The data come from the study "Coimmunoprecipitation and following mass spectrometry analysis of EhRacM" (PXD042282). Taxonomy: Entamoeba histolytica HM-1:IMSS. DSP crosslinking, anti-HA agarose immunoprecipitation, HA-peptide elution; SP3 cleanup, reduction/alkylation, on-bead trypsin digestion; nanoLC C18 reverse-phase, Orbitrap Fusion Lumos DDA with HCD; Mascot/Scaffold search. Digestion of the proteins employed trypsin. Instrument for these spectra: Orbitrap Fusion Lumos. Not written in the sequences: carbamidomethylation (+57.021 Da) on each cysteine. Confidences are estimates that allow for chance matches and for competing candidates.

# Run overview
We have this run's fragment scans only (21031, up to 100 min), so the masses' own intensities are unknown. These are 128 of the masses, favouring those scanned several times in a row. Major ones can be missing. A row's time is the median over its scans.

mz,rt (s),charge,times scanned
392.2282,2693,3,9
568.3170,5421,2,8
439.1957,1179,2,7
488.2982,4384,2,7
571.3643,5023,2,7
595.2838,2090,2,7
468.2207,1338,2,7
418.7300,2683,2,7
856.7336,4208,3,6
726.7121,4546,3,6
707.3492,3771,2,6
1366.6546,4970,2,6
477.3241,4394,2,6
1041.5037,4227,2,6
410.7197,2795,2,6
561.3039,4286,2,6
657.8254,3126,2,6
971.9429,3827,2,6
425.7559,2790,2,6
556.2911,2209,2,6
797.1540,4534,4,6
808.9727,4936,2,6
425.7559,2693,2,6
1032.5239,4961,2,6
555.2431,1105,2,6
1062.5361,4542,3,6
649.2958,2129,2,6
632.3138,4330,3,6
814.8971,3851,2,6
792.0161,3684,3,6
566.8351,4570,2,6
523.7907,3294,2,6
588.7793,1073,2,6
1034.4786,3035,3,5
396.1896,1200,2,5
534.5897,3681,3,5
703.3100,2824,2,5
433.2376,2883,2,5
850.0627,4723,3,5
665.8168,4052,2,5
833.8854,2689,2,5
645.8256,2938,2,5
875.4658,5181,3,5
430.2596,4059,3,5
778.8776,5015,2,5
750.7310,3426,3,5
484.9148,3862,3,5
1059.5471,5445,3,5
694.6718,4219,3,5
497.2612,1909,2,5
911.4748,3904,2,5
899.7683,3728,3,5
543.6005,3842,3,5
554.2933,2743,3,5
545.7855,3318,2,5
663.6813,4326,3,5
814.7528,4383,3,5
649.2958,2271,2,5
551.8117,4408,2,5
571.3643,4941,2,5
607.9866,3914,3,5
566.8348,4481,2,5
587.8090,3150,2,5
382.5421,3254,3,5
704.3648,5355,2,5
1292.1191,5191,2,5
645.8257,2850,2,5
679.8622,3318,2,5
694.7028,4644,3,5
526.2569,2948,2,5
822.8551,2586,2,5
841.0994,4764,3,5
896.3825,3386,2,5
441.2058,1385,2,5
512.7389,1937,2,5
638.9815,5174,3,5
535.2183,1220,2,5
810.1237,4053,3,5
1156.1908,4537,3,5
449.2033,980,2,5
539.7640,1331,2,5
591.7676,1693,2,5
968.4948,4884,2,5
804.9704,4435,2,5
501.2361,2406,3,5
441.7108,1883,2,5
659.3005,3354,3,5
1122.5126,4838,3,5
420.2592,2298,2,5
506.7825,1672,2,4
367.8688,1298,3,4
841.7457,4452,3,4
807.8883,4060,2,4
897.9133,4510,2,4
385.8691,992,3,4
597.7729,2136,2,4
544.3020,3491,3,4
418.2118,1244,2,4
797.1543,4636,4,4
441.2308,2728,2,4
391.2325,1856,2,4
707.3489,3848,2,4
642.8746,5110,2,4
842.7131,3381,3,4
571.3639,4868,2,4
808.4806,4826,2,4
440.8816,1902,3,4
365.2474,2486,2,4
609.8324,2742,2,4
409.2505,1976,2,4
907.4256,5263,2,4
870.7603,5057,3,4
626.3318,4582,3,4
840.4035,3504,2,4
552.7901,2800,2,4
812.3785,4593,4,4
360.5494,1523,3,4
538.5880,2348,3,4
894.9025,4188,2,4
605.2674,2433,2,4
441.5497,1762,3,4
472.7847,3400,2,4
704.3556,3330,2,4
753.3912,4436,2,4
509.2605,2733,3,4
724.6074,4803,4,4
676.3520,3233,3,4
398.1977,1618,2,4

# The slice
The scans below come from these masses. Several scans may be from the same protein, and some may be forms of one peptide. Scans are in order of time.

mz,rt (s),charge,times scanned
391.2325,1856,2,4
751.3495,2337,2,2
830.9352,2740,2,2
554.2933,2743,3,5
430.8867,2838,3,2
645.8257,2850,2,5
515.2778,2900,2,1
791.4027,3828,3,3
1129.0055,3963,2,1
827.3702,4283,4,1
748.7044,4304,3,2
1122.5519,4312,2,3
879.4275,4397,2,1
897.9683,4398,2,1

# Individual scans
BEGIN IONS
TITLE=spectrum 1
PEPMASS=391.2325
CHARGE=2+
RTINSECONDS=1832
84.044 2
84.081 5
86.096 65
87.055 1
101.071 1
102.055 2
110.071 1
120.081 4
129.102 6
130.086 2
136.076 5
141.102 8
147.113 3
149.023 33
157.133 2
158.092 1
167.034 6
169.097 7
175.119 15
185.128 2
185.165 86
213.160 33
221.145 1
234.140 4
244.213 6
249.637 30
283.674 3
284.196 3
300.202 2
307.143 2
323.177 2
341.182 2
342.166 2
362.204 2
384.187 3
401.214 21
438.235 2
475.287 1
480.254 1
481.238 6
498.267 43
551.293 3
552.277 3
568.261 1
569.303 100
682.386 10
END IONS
Suggested sequence: VIAPPER
Est. probability: 0.99
Source protein: Actin (EHI_107290, P11426)
Explained peaks: 84.04 imm(E-H2O), 86.10 imm(L/I), 102.06 imm(E), 141.10 internal AP-CO, 157.13 internal IA-CO, 158.09 y1-NH3, 169.10 internal AP, 175.12 y1, 185.13 internal IA, 185.17 a2, 213.16 b2, 249.64 y4++, 284.20 b3, 384.19 y3-NH3, 401.21 y3, 480.25 y4-H2O, 481.24 y4-NH3, 498.27 y4, 551.29 y5-H2O, 552.28 y5-NH3, 569.30 y5, 682.39 y6

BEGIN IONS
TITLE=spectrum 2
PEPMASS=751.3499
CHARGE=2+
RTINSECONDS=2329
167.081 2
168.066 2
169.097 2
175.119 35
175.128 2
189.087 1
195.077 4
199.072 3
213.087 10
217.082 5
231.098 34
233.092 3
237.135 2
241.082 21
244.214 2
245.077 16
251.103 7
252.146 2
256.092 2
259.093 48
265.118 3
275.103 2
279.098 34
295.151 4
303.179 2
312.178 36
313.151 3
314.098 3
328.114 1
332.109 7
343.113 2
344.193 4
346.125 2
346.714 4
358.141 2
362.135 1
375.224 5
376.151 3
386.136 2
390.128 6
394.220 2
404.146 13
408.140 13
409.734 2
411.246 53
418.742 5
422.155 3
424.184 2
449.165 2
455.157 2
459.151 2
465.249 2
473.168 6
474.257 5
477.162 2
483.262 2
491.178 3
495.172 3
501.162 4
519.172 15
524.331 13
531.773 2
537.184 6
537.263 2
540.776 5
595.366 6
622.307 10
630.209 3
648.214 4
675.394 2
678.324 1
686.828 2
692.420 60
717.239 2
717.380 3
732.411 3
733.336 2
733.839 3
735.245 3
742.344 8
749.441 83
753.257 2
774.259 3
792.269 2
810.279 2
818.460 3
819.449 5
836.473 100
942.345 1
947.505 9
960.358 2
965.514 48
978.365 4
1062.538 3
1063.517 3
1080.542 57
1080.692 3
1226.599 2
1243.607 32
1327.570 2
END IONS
Suggested sequence: EEYDESGPAIVHR
Est. probability: 0.99
Source protein: Actin (EHI_107290, P11426)
Explained peaks: 169.10 internal PA, 175.12 y1, 189.09 internal ES-CO, 199.07 internal ES-H2O, 217.08 internal ES, 231.10 a2, 237.14 internal VH, 241.08 b2-H2O, 245.08 internal DE, 251.10 internal YD-CO, 259.09 b2, 279.10 internal YD, 295.15 y2-NH3, 312.18 y2, 313.15 internal SGPA, 314.10 internal DES-H2O, 332.11 internal DES, 346.71 y6++, 375.22 y7++, 390.13 internal EYD-H2O, 394.22 y3-NH3, 404.15 b3-H2O, 408.14 internal EYD, 409.73 y8-H2O++, 411.25 y3, 418.74 y8++, 422.16 b3, 474.26 y9-H2O++, 483.26 y9++, 495.17 internal YDES, 519.17 b4-H2O, 524.33 y4, 531.77 y10-H2O++, 537.18 b4, 540.78 y10++, 595.37 y5, 622.31 y11++, 648.21 b5-H2O, 675.39 y6-NH3, 686.83 y12++, 692.42 y6, 732.41 y7-NH3, 735.25 b6-H2O, 742.34 parent-H2O++, 749.44 y7, 753.26 b6, 792.27 b7-H2O, 810.28 b7, 818.46 y8-H2O, 819.45 y8-NH3, 836.47 y8, 947.51 y9-H2O, 960.36 b9-H2O, 965.51 y9, 978.37 b9, 1062.54 y10-H2O, 1063.52 y10-NH3, 1080.54 y10, 1243.61 y11, 1327.57 b12

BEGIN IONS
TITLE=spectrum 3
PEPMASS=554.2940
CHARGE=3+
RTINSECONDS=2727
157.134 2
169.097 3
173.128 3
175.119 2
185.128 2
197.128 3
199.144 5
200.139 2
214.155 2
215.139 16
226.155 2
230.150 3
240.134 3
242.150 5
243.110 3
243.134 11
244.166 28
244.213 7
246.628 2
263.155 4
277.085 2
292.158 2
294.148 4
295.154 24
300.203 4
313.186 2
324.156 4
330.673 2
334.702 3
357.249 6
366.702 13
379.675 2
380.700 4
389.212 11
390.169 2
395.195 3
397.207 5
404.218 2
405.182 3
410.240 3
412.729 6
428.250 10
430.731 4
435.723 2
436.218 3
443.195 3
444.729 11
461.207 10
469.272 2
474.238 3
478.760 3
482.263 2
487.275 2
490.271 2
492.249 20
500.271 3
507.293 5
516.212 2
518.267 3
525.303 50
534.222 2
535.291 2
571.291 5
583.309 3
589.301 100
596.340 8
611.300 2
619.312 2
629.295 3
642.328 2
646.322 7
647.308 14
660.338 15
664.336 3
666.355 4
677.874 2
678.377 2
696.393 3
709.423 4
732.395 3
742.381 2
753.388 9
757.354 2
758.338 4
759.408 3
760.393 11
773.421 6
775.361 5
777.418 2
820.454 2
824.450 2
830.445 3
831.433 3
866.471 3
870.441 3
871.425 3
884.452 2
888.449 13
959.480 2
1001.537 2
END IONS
Suggested sequence: LEKEM[Oxidation]IQLAPPTM[Oxidation]K
Est. probability: 0.99
Source protein: Actin (EHI_107290, P11426)
Explained peaks: 157.13 internal LA-CO, 169.10 internal AP, 185.13 internal LA, 214.16 internal IQ-CO, 215.14 a2, 230.15 y2-CH4SO, 242.15 internal IQ, 243.13 b2, 246.63 y4++, 263.16 y5-CH4SO++, 277.09 internal EM[Oxidation], 294.15 y2, 295.15 y5++, 313.19 internal QLA, 324.16 b5++, 330.67 y6++, 380.70 b6++, 390.17 internal EM[Oxidation]I, 395.20 y3, 405.18 internal KEM[Oxidation], 410.24 internal QLAP, 428.25 y4-CH4SO, 435.72 b7-H2O++, 436.22 b7-NH3++, 443.20 internal PPTM[Oxidation], 444.73 b7++, 474.24 y4-H2O, 482.26 b4-H2O, 492.25 y4, 500.27 b4, 518.27 internal KEM[Oxidation]I, 525.30 y5-CH4SO, 534.22 internal EKEM[Oxidation], 571.29 y5-H2O, 583.31 b5-CH4SO, 589.30 y5, 596.34 y6-CH4SO, 619.31 a5, 629.30 b5-H2O, 642.33 y6-H2O, 647.31 b5, 660.34 y6, 696.39 b6-CH4SO, 709.42 y7-CH4SO, 732.40 a6, 742.38 b6-H2O, 760.39 b6, 773.42 y7, 824.45 b7-CH4SO, 870.44 b7-H2O, 871.43 b7-NH3, 884.45 y8-NH3, 888.45 b7, 1001.54 b8
Further peaks fit a co-eluting peptide: GANLSSQYLR [z=2] - 175.12 y1, 243.11 b3, 666.36 y5, 753.39 y6, 866.47 y7

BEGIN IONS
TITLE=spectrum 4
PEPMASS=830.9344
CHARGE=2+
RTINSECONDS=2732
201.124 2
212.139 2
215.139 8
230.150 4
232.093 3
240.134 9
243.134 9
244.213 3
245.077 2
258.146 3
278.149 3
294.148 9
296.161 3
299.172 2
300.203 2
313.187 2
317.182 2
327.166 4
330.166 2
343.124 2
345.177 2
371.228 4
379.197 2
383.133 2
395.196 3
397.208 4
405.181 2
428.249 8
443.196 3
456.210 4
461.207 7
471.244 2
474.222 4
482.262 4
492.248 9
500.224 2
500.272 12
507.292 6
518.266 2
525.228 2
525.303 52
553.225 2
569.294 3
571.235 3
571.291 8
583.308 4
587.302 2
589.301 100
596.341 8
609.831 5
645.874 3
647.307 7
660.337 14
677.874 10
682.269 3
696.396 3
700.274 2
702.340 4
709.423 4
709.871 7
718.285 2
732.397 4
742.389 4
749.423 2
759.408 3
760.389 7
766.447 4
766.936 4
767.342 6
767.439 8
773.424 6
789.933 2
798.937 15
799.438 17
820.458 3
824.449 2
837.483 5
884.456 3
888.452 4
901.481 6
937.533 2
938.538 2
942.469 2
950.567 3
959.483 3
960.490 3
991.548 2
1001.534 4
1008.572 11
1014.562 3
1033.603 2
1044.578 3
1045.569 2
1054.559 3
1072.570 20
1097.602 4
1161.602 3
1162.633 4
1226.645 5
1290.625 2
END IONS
Same neutral mass as scan 3, in a different charge state and at about the same time. Shared peaks include scan 3's b7, b8, y2, y3, y4, y5, y6 and y7.
Suggested sequence: LEKEM[Oxidation]IQLAPPTM[Oxidation]K
Est. probability: 0.99
Source protein: Actin (EHI_107290, P11426)
Explained peaks: 215.14 a2, 230.15 y2-CH4SO, 240.13 internal EK-H2O, 243.13 b2, 258.15 internal EK, 278.15 internal PPT-H2O, 294.15 y2, 296.16 internal PPT, 313.19 internal QLA, 371.23 b3, 395.20 y3, 405.18 internal KEM[Oxidation], 428.25 y4-CH4SO, 443.20 internal PPTM[Oxidation], 482.26 b4-H2O, 492.25 y4, 500.27 b4, 518.27 internal KEM[Oxidation]I, 525.30 y5-CH4SO, 571.29 y5-H2O, 583.31 b5-CH4SO, 589.30 y5, 596.34 y6-CH4SO, 647.31 b5, 660.34 y6, 677.87 y12-CH4SO++, 696.40 b6-CH4SO, 709.42 y7-CH4SO, 709.87 y12++, 732.40 a6, 760.39 b6, 773.42 y7, 798.94 parent-CH4SO++, 799.44 parent-CH4SO++ M+1, 824.45 b7-CH4SO, 837.48 y8-CH4SO, 884.46 y8-NH3, 888.45 b7, 901.48 y8, 937.53 b8-CH4SO, 938.54 b8-CH4SO M+1, 950.57 y9-CH4SO, 1001.53 b8, 1008.57 b9-CH4SO, 1014.56 y9, 1044.58 a9, 1054.56 b9-H2O, 1072.57 b9, 1097.60 y10-CH4SO, 1161.60 y10, 1226.65 y11-CH4SO

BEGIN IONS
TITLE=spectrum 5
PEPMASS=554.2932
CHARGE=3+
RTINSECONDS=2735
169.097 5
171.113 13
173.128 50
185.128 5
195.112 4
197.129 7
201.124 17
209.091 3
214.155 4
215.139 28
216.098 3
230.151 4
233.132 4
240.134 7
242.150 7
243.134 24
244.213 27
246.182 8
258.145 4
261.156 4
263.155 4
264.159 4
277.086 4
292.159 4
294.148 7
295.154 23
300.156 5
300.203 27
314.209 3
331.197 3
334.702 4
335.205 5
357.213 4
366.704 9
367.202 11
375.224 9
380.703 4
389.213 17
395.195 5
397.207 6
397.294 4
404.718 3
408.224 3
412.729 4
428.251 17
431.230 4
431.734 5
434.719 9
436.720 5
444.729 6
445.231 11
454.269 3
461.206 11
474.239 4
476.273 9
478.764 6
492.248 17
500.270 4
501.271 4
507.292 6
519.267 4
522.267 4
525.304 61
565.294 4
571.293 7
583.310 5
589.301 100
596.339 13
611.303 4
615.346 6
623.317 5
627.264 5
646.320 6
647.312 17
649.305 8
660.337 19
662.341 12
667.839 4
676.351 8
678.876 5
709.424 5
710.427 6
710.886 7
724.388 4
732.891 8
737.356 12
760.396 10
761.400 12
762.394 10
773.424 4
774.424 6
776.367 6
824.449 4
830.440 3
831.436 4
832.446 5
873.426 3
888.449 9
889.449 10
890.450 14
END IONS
The same precursor as scan 3 and at about the same time. Shared peaks include that scan's b7++, y2, y3, y4, y5, y5++, y6 and y7.
Suggested sequence: LEKEM[Oxidation]IQLAPPTM[Oxidation]K
Est. probability: 0.99
Source protein: Actin (EHI_107290, P11426)
Explained peaks: 215.14 a2, 230.15 y2-CH4SO, 243.13 b2, 263.16 y5-CH4SO++, 294.15 y2, 295.15 y5++, 331.20 y3-CH4SO, 380.70 b6++, 395.20 y3, 428.25 y4-CH4SO, 444.73 b7++, 474.24 y4-H2O, 492.25 y4, 500.27 b4, 501.27 b8++, 525.30 y5-CH4SO, 571.29 y5-H2O, 583.31 b5-CH4SO, 589.30 y5, 596.34 y6-CH4SO, 647.31 b5, 660.34 y6, 709.42 y7-CH4SO, 760.40 b6, 773.42 y7, 824.45 b7-CH4SO, 888.45 b7

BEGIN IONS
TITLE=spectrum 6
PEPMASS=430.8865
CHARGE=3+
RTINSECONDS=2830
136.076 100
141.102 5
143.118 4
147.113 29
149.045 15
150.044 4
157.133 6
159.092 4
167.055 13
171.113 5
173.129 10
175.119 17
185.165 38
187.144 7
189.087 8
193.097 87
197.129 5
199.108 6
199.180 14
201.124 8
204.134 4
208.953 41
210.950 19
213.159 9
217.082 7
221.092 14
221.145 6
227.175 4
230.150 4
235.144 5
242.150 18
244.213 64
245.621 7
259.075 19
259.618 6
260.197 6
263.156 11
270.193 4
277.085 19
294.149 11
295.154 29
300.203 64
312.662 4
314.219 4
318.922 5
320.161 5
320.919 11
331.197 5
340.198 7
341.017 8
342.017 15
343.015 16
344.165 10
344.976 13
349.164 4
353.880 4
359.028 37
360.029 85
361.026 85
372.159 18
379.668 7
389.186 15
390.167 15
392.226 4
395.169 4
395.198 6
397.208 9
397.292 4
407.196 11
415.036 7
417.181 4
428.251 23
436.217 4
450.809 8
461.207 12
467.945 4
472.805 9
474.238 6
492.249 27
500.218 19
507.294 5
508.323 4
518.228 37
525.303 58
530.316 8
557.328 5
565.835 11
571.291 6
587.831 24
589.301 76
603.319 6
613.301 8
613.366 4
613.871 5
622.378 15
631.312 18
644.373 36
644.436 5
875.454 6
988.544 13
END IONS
Relative to scan 4, the neutral mass is about 370.22 Da lighter. Shared peaks include scan 4's y2, y3, y4 and y5. Shifted by that mass: that scan's b5 to 277.09 (b2 here), b6 to 390.17 (b3 here), b7 to 518.23 (b4 here), b8 to 631.31 (b5 here).
Suggested sequence: EM[Oxidation]IQLAPPTM[Oxidation]K
Est. probability: 0.99
Source protein: Actin (EHI_107290, P11426)
Explained peaks: 147.11 y1, 230.15 y2-CH4SO, 259.08 b2-H2O, 263.16 y5-CH4SO++, 277.09 b2, 294.15 y2, 295.15 y5++, 331.20 y3-CH4SO, 372.16 b3-H2O, 389.19 internal M[Oxidation]IQ, 390.17 b3, 395.20 y3, 428.25 y4-CH4SO, 474.24 y4-H2O, 492.25 y4, 500.22 b4-H2O, 518.23 b4, 525.30 y5-CH4SO, 571.29 y5-H2O, 589.30 y5, 603.32 a5, 613.30 b5-H2O, 631.31 b5

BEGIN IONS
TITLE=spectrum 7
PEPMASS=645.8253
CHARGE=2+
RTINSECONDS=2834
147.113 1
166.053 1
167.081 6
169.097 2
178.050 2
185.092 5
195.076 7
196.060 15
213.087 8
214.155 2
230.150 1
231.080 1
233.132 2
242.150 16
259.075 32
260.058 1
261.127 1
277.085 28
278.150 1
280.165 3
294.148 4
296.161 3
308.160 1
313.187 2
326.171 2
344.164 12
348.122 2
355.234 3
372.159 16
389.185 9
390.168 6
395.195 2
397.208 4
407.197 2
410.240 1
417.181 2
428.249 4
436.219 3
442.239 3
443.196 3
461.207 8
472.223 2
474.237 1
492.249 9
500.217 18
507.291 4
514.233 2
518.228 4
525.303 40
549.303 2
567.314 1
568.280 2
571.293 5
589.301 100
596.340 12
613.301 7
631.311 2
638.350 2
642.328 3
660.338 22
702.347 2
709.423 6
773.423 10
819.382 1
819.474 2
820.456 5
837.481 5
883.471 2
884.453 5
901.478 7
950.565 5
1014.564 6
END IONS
The same neutral mass as scan 6, in a different charge state and at about the same time. The peaks in common include scan 6's b3, b4, b5, y1, y2, y3, y4 and y5.
Suggested sequence: EM[Oxidation]IQLAPPTM[Oxidation]K
Est. probability: 0.99
Source protein: Actin (EHI_107290, P11426)
Explained peaks: 147.11 y1, 169.10 internal AP, 213.09 b2-CH4SO, 214.16 internal IQ-CO, 230.15 y2-CH4SO, 233.13 internal M[Oxidation]I-CO, 242.15 internal IQ, 259.08 b2-H2O, 261.13 internal M[Oxidation]I, 277.09 b2, 278.15 internal PPT-H2O, 294.15 y2, 296.16 internal PPT, 313.19 internal QLA, 326.17 b3-CH4SO, 355.23 internal IQL, 372.16 b3-H2O, 389.19 internal M[Oxidation]IQ, 390.17 b3, 395.20 y3, 410.24 internal QLAP, 428.25 y4-CH4SO, 442.24 y8-H2O++, 443.20 internal PPTM[Oxidation], 474.24 y4-H2O, 492.25 y4, 500.22 b4-H2O, 518.23 b4, 525.30 y5-CH4SO, 567.31 b5-CH4SO, 571.29 y5-H2O, 589.30 y5, 596.34 y6-CH4SO, 613.30 b5-H2O, 631.31 b5, 638.35 b6-CH4SO, 642.33 y6-H2O, 660.34 y6, 702.35 b6, 709.42 y7-CH4SO, 773.42 y7, 837.48 y8-CH4SO, 883.47 y8-H2O, 884.45 y8-NH3, 901.48 y8, 950.57 y9-CH4SO, 1014.56 y9

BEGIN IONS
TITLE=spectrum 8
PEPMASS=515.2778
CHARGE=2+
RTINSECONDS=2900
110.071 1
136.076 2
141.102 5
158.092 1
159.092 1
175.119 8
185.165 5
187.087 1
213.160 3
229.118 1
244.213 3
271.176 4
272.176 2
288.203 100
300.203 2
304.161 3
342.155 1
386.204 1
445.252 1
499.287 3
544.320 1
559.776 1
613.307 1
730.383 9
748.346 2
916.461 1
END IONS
Suggested sequence: LWGEVAQAR
Est. probability: 0.99
Source protein: NEDD8-activating enzyme E1 regulatory subunit (EHI_000900, C4M1I1)
Explained peaks: 158.09 y1-NH3, 159.09 imm(W), 175.12 y1, 272.18 a2, 445.25 y4, 544.32 y5, 730.38 y7, 916.46 y8

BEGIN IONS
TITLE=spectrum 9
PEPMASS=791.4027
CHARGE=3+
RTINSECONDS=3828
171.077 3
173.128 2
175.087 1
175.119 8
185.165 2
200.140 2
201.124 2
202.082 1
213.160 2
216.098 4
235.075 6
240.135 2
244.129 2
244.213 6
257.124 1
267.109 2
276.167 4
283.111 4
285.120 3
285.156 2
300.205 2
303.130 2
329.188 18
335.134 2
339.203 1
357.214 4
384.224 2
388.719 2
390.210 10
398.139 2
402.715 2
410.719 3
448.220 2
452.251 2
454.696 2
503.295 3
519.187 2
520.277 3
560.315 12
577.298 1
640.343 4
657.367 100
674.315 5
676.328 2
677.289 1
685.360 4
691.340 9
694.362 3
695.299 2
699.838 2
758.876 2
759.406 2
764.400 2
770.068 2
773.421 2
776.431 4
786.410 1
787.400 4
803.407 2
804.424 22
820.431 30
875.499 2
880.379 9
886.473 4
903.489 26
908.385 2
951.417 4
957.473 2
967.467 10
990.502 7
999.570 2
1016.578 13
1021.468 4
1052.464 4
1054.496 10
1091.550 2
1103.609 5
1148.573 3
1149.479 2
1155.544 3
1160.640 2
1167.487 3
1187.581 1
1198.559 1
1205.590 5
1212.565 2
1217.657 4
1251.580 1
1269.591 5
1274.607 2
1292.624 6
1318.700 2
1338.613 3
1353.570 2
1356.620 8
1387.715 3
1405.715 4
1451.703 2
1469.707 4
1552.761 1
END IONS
Suggested sequence: KDLYGNIVLSGGTSM[Oxidation]YPGINTR
Est. probability: 0.99
Source protein: Actin (EHI_107290, P11426)
Explained peaks: 173.13 internal LS-CO, 175.12 y1, 185.17 internal IV-CO, 201.12 internal LS, 202.08 internal SGG, 213.16 internal IV, 216.10 internal NT, 235.08 internal SM[Oxidation], 244.13 b2, 276.17 y2, 285.16 internal GNI, 303.13 internal SGGT, 329.19 y6++, 335.13 internal YGN, 339.20 b3-H2O, 357.21 b3, 384.22 internal GNIV, 390.21 y3, 398.14 internal SM[Oxidation]Y, 402.72 b7++, 410.72 y7++, 448.22 internal LYGN, 452.25 b8++, 503.30 y4, 520.28 b4, 560.32 y5, 577.30 b5, 640.34 y6-NH3, 657.37 y6, 674.32 b6-NH3, 691.34 b6, 694.36 b14-H2O++, 770.07 parent-CH4SO+++, 776.43 a7, 786.41 b7-H2O, 787.40 b7-NH3, 803.41 y7-NH3, 804.42 b7, 820.43 y7, 875.50 a8, 886.47 b8-NH3, 903.49 b8, 967.47 y8, 990.50 y9-CH4SO, 1016.58 b9, 1054.50 y9, 1091.55 y10-CH4SO, 1103.61 b10, 1148.57 y11-CH4SO, 1155.54 y10, 1160.64 b11, 1205.59 y12-CH4SO, 1212.57 y11, 1217.66 b12, 1251.58 y12-H2O, 1269.59 y12, 1292.62 y13-CH4SO, 1318.70 b13, 1338.61 y13-H2O, 1356.62 y13, 1387.72 b14-H2O, 1405.72 y14-CH4SO, 1451.70 y14-H2O, 1469.71 y14, 1552.76 b15

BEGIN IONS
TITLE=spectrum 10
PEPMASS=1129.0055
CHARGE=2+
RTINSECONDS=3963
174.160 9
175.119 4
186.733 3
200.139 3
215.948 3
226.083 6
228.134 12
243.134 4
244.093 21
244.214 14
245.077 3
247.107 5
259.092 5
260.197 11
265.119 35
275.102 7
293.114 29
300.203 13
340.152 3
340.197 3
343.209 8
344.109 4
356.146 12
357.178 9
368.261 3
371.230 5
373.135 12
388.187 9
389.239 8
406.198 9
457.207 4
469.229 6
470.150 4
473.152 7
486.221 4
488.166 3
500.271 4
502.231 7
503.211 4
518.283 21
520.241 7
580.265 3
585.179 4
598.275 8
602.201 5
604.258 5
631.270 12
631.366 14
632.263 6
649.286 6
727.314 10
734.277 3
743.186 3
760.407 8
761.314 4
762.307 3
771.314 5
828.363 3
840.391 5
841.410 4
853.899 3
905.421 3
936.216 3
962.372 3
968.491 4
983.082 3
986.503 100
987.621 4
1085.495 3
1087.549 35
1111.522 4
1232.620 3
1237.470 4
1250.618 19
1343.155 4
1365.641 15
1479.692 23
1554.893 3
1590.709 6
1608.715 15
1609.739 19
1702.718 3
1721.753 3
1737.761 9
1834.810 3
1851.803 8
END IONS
Suggested sequence: EYLNEENDYTPEEIEELK
Est. probability: 0.99
Source protein: Skp1 protein, putative (EHI_066770, C4M261)
Explained peaks: 200.14 internal LN-CO, 226.08 internal NE-H2O, 228.13 internal LN, 243.13 internal EI, 244.09 internal NE, 259.09 internal EE, 260.20 y2, 265.12 a2, 275.10 b2-H2O, 293.11 b2, 356.15 internal PEE, 357.18 internal LNE, 371.23 y3-H2O, 373.14 internal NEE, 388.19 b3-H2O, 389.24 y3, 406.20 b3, 469.23 internal PEEI, 486.22 internal LNEE, 488.17 internal EEND, 500.27 y4-H2O, 502.23 b4-H2O, 503.21 b4-NH3, 518.28 y4, 520.24 b4, 598.28 internal PEEIE, 631.27 b5-H2O, 631.37 y5, 632.26 b5-NH3, 649.29 b5, 727.31 internal PEEIEE, 760.41 y6, 968.49 y8-H2O, 986.50 y8, 1087.55 y9, 1232.62 y10-H2O, 1250.62 y10, 1365.64 y11, 1479.69 y12, 1590.71 y13-H2O, 1608.72 y13, 1737.76 y14, 1834.81 y15-NH3, 1851.80 y15

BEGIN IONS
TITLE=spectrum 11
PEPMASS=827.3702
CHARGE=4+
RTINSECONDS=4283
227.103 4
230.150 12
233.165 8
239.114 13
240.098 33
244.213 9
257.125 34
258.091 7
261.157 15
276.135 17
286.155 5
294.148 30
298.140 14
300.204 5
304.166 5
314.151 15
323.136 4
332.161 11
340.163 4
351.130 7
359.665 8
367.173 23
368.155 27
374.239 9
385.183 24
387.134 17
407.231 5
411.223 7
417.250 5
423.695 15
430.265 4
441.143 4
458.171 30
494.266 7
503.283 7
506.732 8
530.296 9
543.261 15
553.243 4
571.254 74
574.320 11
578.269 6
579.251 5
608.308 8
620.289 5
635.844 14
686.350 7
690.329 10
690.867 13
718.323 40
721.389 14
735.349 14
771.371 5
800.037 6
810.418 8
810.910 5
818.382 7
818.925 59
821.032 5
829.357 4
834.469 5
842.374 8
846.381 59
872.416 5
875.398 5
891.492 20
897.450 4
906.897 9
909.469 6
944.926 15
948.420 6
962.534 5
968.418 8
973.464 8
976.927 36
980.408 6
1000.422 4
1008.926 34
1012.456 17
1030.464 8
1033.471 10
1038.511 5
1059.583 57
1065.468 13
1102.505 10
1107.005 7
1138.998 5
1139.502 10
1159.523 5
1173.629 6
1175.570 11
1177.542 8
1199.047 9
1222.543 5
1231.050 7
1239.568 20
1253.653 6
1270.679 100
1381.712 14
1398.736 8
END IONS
Suggested sequence: CPEALFQPSFLGM[Oxidation]ECNGIHETTYNSIM[Oxidation]K
Est. probability: 0.99
Source protein: Actin (EHI_107290, P11426)
Explained peaks: 230.15 y2-CH4SO, 258.09 b2, 276.14 y2-H2O, 294.15 y2, 298.14 internal PEA, 314.15 internal PSF-H2O, 332.16 internal PSF, 368.16 internal HET, 387.13 b3, 407.23 y3, 411.22 internal PEAL, 430.27 y4-CH4SO, 458.17 b4, 494.27 y4, 543.26 a5, 553.24 b5-H2O, 571.25 b5, 608.31 y5, 620.29 y10++, 686.35 internal PEALFQ, 690.33 a6, 718.32 b6, 771.37 y6, 818.38 a7, 821.03 y21+++, 829.36 b7-NH3, 842.37 y14++, 846.38 b7, 872.42 y7, 906.90 y15++, 909.47 y8-CH4SO, 948.42 y16-CH4SO++, 973.46 y8, 976.93 y17-CH4SO++, 980.41 y16++, 1000.42 y17-NH3++, 1008.93 y17++, 1012.46 b9-H2O, 1030.46 b9, 1033.47 y18-CH4SO++, 1038.51 y9-CH4SO, 1065.47 y18++, 1102.51 y9, 1107.01 y19-CH4SO++, 1139.00 y19++, 1139.50 y19++ M+1, 1159.52 b10-H2O, 1175.57 y10-CH4SO, 1177.54 b10, 1199.05 y21-CH4SO++, 1222.54 y10-NH3, 1231.05 y21++, 1239.57 y10
Further peaks fit a co-eluting peptide: QQQPNPAGLFAELNK [z=2] - 257.13 b2, 261.16 y2, 374.24 y3, 385.18 b3, 503.28 y4, 574.32 y5, 721.39 y6, 834.47 y7, 891.49 y8, 962.53 y9, 1059.58 y10, 1173.63 y11, 1270.68 y12, 1398.74 y13

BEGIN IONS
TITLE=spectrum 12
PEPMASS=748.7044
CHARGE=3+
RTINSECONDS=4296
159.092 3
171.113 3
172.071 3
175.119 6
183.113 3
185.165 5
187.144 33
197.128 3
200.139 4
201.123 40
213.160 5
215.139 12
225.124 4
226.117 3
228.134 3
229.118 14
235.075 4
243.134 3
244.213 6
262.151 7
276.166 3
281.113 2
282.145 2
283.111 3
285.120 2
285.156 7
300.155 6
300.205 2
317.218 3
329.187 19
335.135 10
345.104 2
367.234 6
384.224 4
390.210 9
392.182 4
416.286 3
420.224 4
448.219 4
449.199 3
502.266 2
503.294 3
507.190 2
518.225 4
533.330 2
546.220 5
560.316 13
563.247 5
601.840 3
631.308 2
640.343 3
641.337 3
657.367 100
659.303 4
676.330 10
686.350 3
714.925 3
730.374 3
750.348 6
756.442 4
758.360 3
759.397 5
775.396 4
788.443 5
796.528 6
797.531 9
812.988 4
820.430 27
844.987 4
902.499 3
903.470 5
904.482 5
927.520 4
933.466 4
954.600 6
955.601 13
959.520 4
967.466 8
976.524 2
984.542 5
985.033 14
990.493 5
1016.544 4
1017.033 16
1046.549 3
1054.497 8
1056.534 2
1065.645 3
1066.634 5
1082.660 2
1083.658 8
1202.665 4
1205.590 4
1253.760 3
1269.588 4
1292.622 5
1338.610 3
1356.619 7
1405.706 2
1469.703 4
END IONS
Relative to scan 9, the neutral mass is about 128.09 Da lighter. Shared peaks include scan 9's y6, y6++, y7, y8, y9, y12, y13 and y14. Shifted by that mass: scan 9's b3 to 229.12 (b2 here), b4 to 392.18 (b3 here), b5 to 449.20 (b4 here), b6 to 563.25 (b5 here), b7 to 676.33 (b6 here).
Suggested sequence: DLYGNIVLSGGTSM[Oxidation]YPGINTR
Est. probability: 0.99
Source protein: Actin (EHI_107290, P11426)
Explained peaks: 171.11 internal GI, 172.07 internal GN, 175.12 y1, 185.17 internal IV-CO, 200.14 internal NI-CO, 201.12 a2, 213.16 internal IV, 228.13 internal NI, 229.12 b2, 235.08 internal SM[Oxidation], 276.17 y2, 285.16 internal GNI, 329.19 y6++, 335.14 internal YGN, 384.22 internal GNIV, 390.21 y3, 392.18 b3, 448.22 internal LYGN, 449.20 b4, 503.29 y4, 546.22 b5-NH3, 560.32 y5, 563.25 b5, 640.34 y6-NH3, 657.37 y6, 659.30 b6-NH3, 676.33 b6, 775.40 b7, 820.43 y7, 903.47 y8-CH4SO, 967.47 y8, 990.49 y9-CH4SO, 1054.50 y9, 1205.59 y12-CH4SO, 1269.59 y12, 1292.62 y13-CH4SO, 1338.61 y13-H2O, 1356.62 y13, 1405.71 y14-CH4SO, 1469.70 y14

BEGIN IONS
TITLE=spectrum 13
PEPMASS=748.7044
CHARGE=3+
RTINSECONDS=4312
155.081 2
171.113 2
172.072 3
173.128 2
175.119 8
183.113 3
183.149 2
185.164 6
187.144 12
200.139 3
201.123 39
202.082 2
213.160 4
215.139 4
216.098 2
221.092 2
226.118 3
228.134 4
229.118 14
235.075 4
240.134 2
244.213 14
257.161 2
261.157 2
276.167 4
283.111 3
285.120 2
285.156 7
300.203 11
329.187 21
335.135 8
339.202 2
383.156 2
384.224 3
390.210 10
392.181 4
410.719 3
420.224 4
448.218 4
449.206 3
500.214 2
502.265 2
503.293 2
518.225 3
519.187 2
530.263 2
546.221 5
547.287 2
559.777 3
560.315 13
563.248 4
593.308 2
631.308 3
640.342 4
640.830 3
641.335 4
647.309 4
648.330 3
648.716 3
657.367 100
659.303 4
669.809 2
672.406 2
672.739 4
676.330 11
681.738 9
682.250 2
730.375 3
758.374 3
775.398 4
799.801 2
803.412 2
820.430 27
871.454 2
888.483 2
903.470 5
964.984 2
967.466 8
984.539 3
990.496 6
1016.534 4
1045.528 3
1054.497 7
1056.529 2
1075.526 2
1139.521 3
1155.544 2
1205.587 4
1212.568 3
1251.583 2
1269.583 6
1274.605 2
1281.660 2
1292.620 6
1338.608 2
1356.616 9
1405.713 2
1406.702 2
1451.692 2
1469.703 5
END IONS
The same precursor as scan 12 and at about the same time. The peaks in common include that scan's y6, y6++, y7, y8, y9, y12, y13 and y14.
Suggested sequence: DLYGNIVLSGGTSM[Oxidation]YPGINTR
Est. probability: 0.99
Source protein: Actin (EHI_107290, P11426)
Explained peaks: 155.08 internal PG, 171.11 internal GI, 172.07 internal GN, 175.12 y1, 185.16 internal IV-CO, 200.14 internal NI-CO, 201.12 a2, 202.08 internal SGG, 213.16 internal IV, 216.10 internal NT, 221.09 internal YG, 228.13 internal NI, 229.12 b2, 235.08 internal SM[Oxidation], 276.17 y2, 285.16 internal GNI, 329.19 y6++, 335.14 internal YGN, 384.22 internal GNIV, 390.21 y3, 392.18 b3, 410.72 y7++, 448.22 internal LYGN, 449.21 b4, 503.29 y4, 546.22 b5-NH3, 560.32 y5, 563.25 b5, 640.34 y6-NH3, 648.33 a6, 657.37 y6, 659.30 b6-NH3, 669.81 y13-H2O++, 676.33 b6, 758.37 b7-NH3, 775.40 b7, 820.43 y7, 871.45 b8-NH3, 888.48 b8, 903.47 y8-CH4SO, 967.47 y8, 990.50 y9-CH4SO, 1054.50 y9, 1056.53 y20-NH3++, 1155.54 y10, 1205.59 y12-CH4SO, 1212.57 y11, 1251.58 y12-H2O, 1269.58 y12, 1292.62 y13-CH4SO, 1338.61 y13-H2O, 1356.62 y13, 1405.71 y14-CH4SO, 1451.69 y14-H2O, 1469.70 y14

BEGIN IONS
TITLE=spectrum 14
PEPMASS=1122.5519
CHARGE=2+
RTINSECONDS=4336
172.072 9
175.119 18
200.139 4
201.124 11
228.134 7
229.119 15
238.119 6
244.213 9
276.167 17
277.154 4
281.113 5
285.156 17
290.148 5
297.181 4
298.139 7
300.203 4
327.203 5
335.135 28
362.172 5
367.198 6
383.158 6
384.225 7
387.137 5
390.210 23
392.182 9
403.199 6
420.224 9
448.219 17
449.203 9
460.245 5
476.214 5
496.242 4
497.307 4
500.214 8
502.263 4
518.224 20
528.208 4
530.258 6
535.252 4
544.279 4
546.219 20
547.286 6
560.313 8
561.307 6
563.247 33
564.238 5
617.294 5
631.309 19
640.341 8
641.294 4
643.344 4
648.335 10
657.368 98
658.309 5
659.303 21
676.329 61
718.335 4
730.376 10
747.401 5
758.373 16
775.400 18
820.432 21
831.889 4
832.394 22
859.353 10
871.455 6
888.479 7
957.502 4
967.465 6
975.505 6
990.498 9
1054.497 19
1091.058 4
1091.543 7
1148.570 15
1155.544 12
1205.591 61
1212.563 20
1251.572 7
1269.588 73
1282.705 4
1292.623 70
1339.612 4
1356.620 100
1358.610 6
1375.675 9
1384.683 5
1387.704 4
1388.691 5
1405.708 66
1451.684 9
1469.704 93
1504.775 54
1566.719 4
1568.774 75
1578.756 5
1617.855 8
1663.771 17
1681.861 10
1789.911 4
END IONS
Same neutral mass as scan 12, at another charge. The peaks in common include scan 12's y5, y6, y7, y8, y9, y12, y13 and y14.
Suggested sequence: DLYGNIVLSGGTSM[Oxidation]YPGINTR
Est. probability: 0.99
Source protein: Actin (EHI_107290, P11426)
Explained peaks: 172.07 internal GN, 175.12 y1, 200.14 internal NI-CO, 201.12 a2, 228.13 internal NI, 229.12 b2, 276.17 y2, 277.15 internal LY, 285.16 internal GNI, 327.20 internal NIV, 335.14 internal YGN, 384.23 internal GNIV, 390.21 y3, 392.18 b3, 448.22 internal LYGN, 449.20 b4, 535.25 a5, 546.22 b5-NH3, 560.31 y5, 563.25 b5, 640.34 y6-NH3, 648.34 a6, 657.37 y6, 659.30 b6-NH3, 676.33 b6, 747.40 a7, 758.37 b7-NH3, 775.40 b7, 820.43 y7, 871.46 b8-NH3, 888.48 b8, 957.50 b9-H2O, 967.47 y8, 975.51 b9, 990.50 y9-CH4SO, 1054.50 y9, 1091.54 y10-CH4SO, 1148.57 y11-CH4SO, 1155.54 y10, 1205.59 y12-CH4SO, 1212.56 y11, 1251.57 y12-H2O, 1269.59 y12, 1292.62 y13-CH4SO, 1356.62 y13, 1405.71 y14-CH4SO, 1451.68 y14-H2O, 1469.70 y14, 1504.78 y15-CH4SO, 1568.77 y15, 1617.86 y16-CH4SO, 1681.86 y16

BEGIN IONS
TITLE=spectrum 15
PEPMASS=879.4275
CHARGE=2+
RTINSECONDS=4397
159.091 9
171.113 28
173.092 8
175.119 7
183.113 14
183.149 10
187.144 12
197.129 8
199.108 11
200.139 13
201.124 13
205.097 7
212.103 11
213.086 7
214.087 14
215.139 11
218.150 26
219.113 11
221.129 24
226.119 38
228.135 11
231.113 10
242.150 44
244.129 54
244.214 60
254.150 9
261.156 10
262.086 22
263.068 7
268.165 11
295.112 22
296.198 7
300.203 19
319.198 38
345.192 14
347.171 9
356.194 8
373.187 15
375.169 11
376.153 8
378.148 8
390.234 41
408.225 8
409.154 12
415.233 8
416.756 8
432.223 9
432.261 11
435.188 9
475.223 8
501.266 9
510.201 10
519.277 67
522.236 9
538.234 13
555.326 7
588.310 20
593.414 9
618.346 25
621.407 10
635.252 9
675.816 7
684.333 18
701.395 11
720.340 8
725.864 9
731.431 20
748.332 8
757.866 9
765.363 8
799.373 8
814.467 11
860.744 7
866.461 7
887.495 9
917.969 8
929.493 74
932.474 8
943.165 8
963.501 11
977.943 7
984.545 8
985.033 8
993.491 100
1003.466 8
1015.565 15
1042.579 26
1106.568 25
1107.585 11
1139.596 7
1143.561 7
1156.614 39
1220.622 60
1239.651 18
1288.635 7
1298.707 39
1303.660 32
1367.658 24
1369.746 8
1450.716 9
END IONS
Suggested sequence: AATFM[Oxidation]NIDM[Oxidation]LVEATAK
Est. probability: 0.99
Source protein: Skp1 protein, putative (EHI_066770, C4M261)
Explained peaks: 200.14 y2-H2O, 201.12 y2-NH3, 218.15 y2, 226.12 b3-H2O, 244.13 b3, 319.20 y3, 373.19 b4-H2O, 375.17 internal M[Oxidation]NI, 376.15 internal IDM[Oxidation], 390.23 y4, 409.15 internal FM[Oxidation]N, 475.22 internal DM[Oxidation]LV, 501.27 y5-H2O, 510.20 internal TFM[Oxidation]N, 519.28 y5, 522.24 internal FM[Oxidation]NI, 538.23 b5, 618.35 y6, 635.25 b6-NH3, 675.82 y12-NH3++, 684.33 y12++, 725.86 y13-CH4SO++, 731.43 y7, 748.33 b7-NH3, 757.87 y13++, 765.36 b7, 814.47 y8-CH4SO, 929.49 y9-CH4SO, 993.49 y9, 1042.58 y10-CH4SO, 1106.57 y10, 1156.61 y11-CH4SO, 1220.62 y11, 1303.66 y12-CH4SO, 1367.66 y12, 1450.72 y13-CH4SO

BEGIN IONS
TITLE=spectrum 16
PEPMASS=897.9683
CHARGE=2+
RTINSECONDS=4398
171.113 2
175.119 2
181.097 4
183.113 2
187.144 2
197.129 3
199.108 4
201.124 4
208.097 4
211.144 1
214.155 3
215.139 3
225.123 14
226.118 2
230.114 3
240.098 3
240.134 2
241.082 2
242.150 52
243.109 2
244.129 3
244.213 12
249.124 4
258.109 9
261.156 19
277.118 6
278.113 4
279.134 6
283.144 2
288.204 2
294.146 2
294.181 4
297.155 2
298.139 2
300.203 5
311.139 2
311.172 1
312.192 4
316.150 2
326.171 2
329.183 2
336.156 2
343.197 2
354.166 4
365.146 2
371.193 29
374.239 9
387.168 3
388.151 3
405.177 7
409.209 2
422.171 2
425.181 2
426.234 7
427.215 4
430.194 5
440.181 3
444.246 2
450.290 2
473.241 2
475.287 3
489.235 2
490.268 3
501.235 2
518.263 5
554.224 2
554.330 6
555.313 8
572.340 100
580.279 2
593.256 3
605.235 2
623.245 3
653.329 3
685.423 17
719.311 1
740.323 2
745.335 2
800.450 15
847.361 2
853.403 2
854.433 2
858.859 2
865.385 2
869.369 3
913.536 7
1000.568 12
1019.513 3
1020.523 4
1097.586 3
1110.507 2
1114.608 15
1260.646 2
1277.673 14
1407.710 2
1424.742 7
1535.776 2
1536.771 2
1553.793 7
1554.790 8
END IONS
Suggested sequence: LQEFYNSIDIPTLNK
Est. probability: 0.99
Source protein: NEDD8-activating enzyme E1 regulatory subunit (EHI_000900, C4M1I1)
Explained peaks: 171.11 internal PT-CO, 181.10 internal PT-H2O, 183.11 internal SI-H2O, 187.14 internal TL-CO, 197.13 internal TL-H2O, 199.11 internal PT, 201.12 internal SI, 211.14 internal IP, 214.16 a2, 215.14 internal TL, 225.12 b2-NH3, 230.11 internal QE-CO, 240.10 internal QE-H2O, 242.15 b2, 244.13 y2-NH3, 249.12 internal EF-CO, 258.11 internal QE, 261.16 y2, 277.12 internal EF, 278.11 internal YN, 283.14 internal FY-CO, 294.18 internal IPT-H2O, 298.14 internal SID-H2O, 311.14 internal FY, 311.17 internal TLN-H2O, 312.19 internal IPT, 316.15 internal SID, 326.17 internal DIP, 329.18 internal TLN, 343.20 a3, 354.17 b3-NH3, 365.15 internal YNS, 371.19 b3, 374.24 y3, 387.17 internal QEF-H2O, 405.18 internal QEF, 422.17 internal EFY-H2O, 425.18 internal FYN, 426.23 internal PTLN, 427.22 internal DIPT, 430.19 internal NSID, 440.18 internal EFY, 475.29 y4, 490.27 a4, 501.24 b4-NH3, 518.26 b4, 554.22 internal EFYN, 554.33 y5-H2O, 555.31 y5-NH3, 572.34 y5, 685.42 y6, 800.45 y7, 913.54 y8, 1000.57 y9, 1097.59 y10-NH3, 1110.51 b9, 1114.61 y10, 1260.65 y11-NH3, 1277.67 y11, 1407.71 y12-NH3, 1424.74 y12, 1535.78 y13-H2O, 1536.77 y13-NH3, 1553.79 y13, 1554.79 y13 M+1

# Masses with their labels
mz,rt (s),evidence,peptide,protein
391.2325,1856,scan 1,VIAPPER,EHI_107290
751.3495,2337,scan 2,EEYDESGPAIVHR,EHI_107290
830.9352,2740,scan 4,LEKEM[Oxidation]IQLAPPTM[Oxidation]K,EHI_107290
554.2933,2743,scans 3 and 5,LEKEM[Oxidation]IQLAPPTM[Oxidation]K,EHI_107290
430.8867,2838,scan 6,EM[Oxidation]IQLAPPTM[Oxidation]K,EHI_107290
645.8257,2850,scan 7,EM[Oxidation]IQLAPPTM[Oxidation]K,EHI_107290
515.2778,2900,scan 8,LWGEVAQAR,NEDD8-activating enzyme E1 regulatory subunit (C4M1I1)
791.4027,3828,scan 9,KDLYGNIVLSGGTSM[Oxidation]YPGINTR,EHI_107290
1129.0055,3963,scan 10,EYLNEENDYTPEEIEELK,"Skp1 protein, putative (C4M261)"
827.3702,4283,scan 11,CPEALFQPSFLGM[Oxidation]ECNGIHETTYNSIM[Oxidation]K,EHI_107290
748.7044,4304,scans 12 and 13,DLYGNIVLSGGTSM[Oxidation]YPGINTR,EHI_107290
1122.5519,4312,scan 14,DLYGNIVLSGGTSM[Oxidation]YPGINTR,EHI_107290
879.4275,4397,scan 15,AATFM[Oxidation]NIDM[Oxidation]LVEATAK,"Skp1 protein, putative (C4M261)"
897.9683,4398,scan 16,LQEFYNSIDIPTLNK,NEDD8-activating enzyme E1 regulatory subunit (C4M1I1)

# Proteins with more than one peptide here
- Scans 1, 2, 3, 4, 5, 6, 7, 9, 11, 12, 13 and 14: 7 peptides of Actin (EHI_107290, P11426). These scans cover residues 258-285, 292-327, 330-336 and 361-373 of its 376 residues.
- Scans 8 and 16: 2 peptides of NEDD8-activating enzyme E1 regulatory subunit (EHI_000900, C4M1I1). These scans cover residues 16-24 and 185-199 of its 514 residues.
- Scans 10 and 15: 2 peptides of Skp1 protein, putative (EHI_066770, C4M261). These scans cover residues 105-120 and 136-153 of its 158 residues.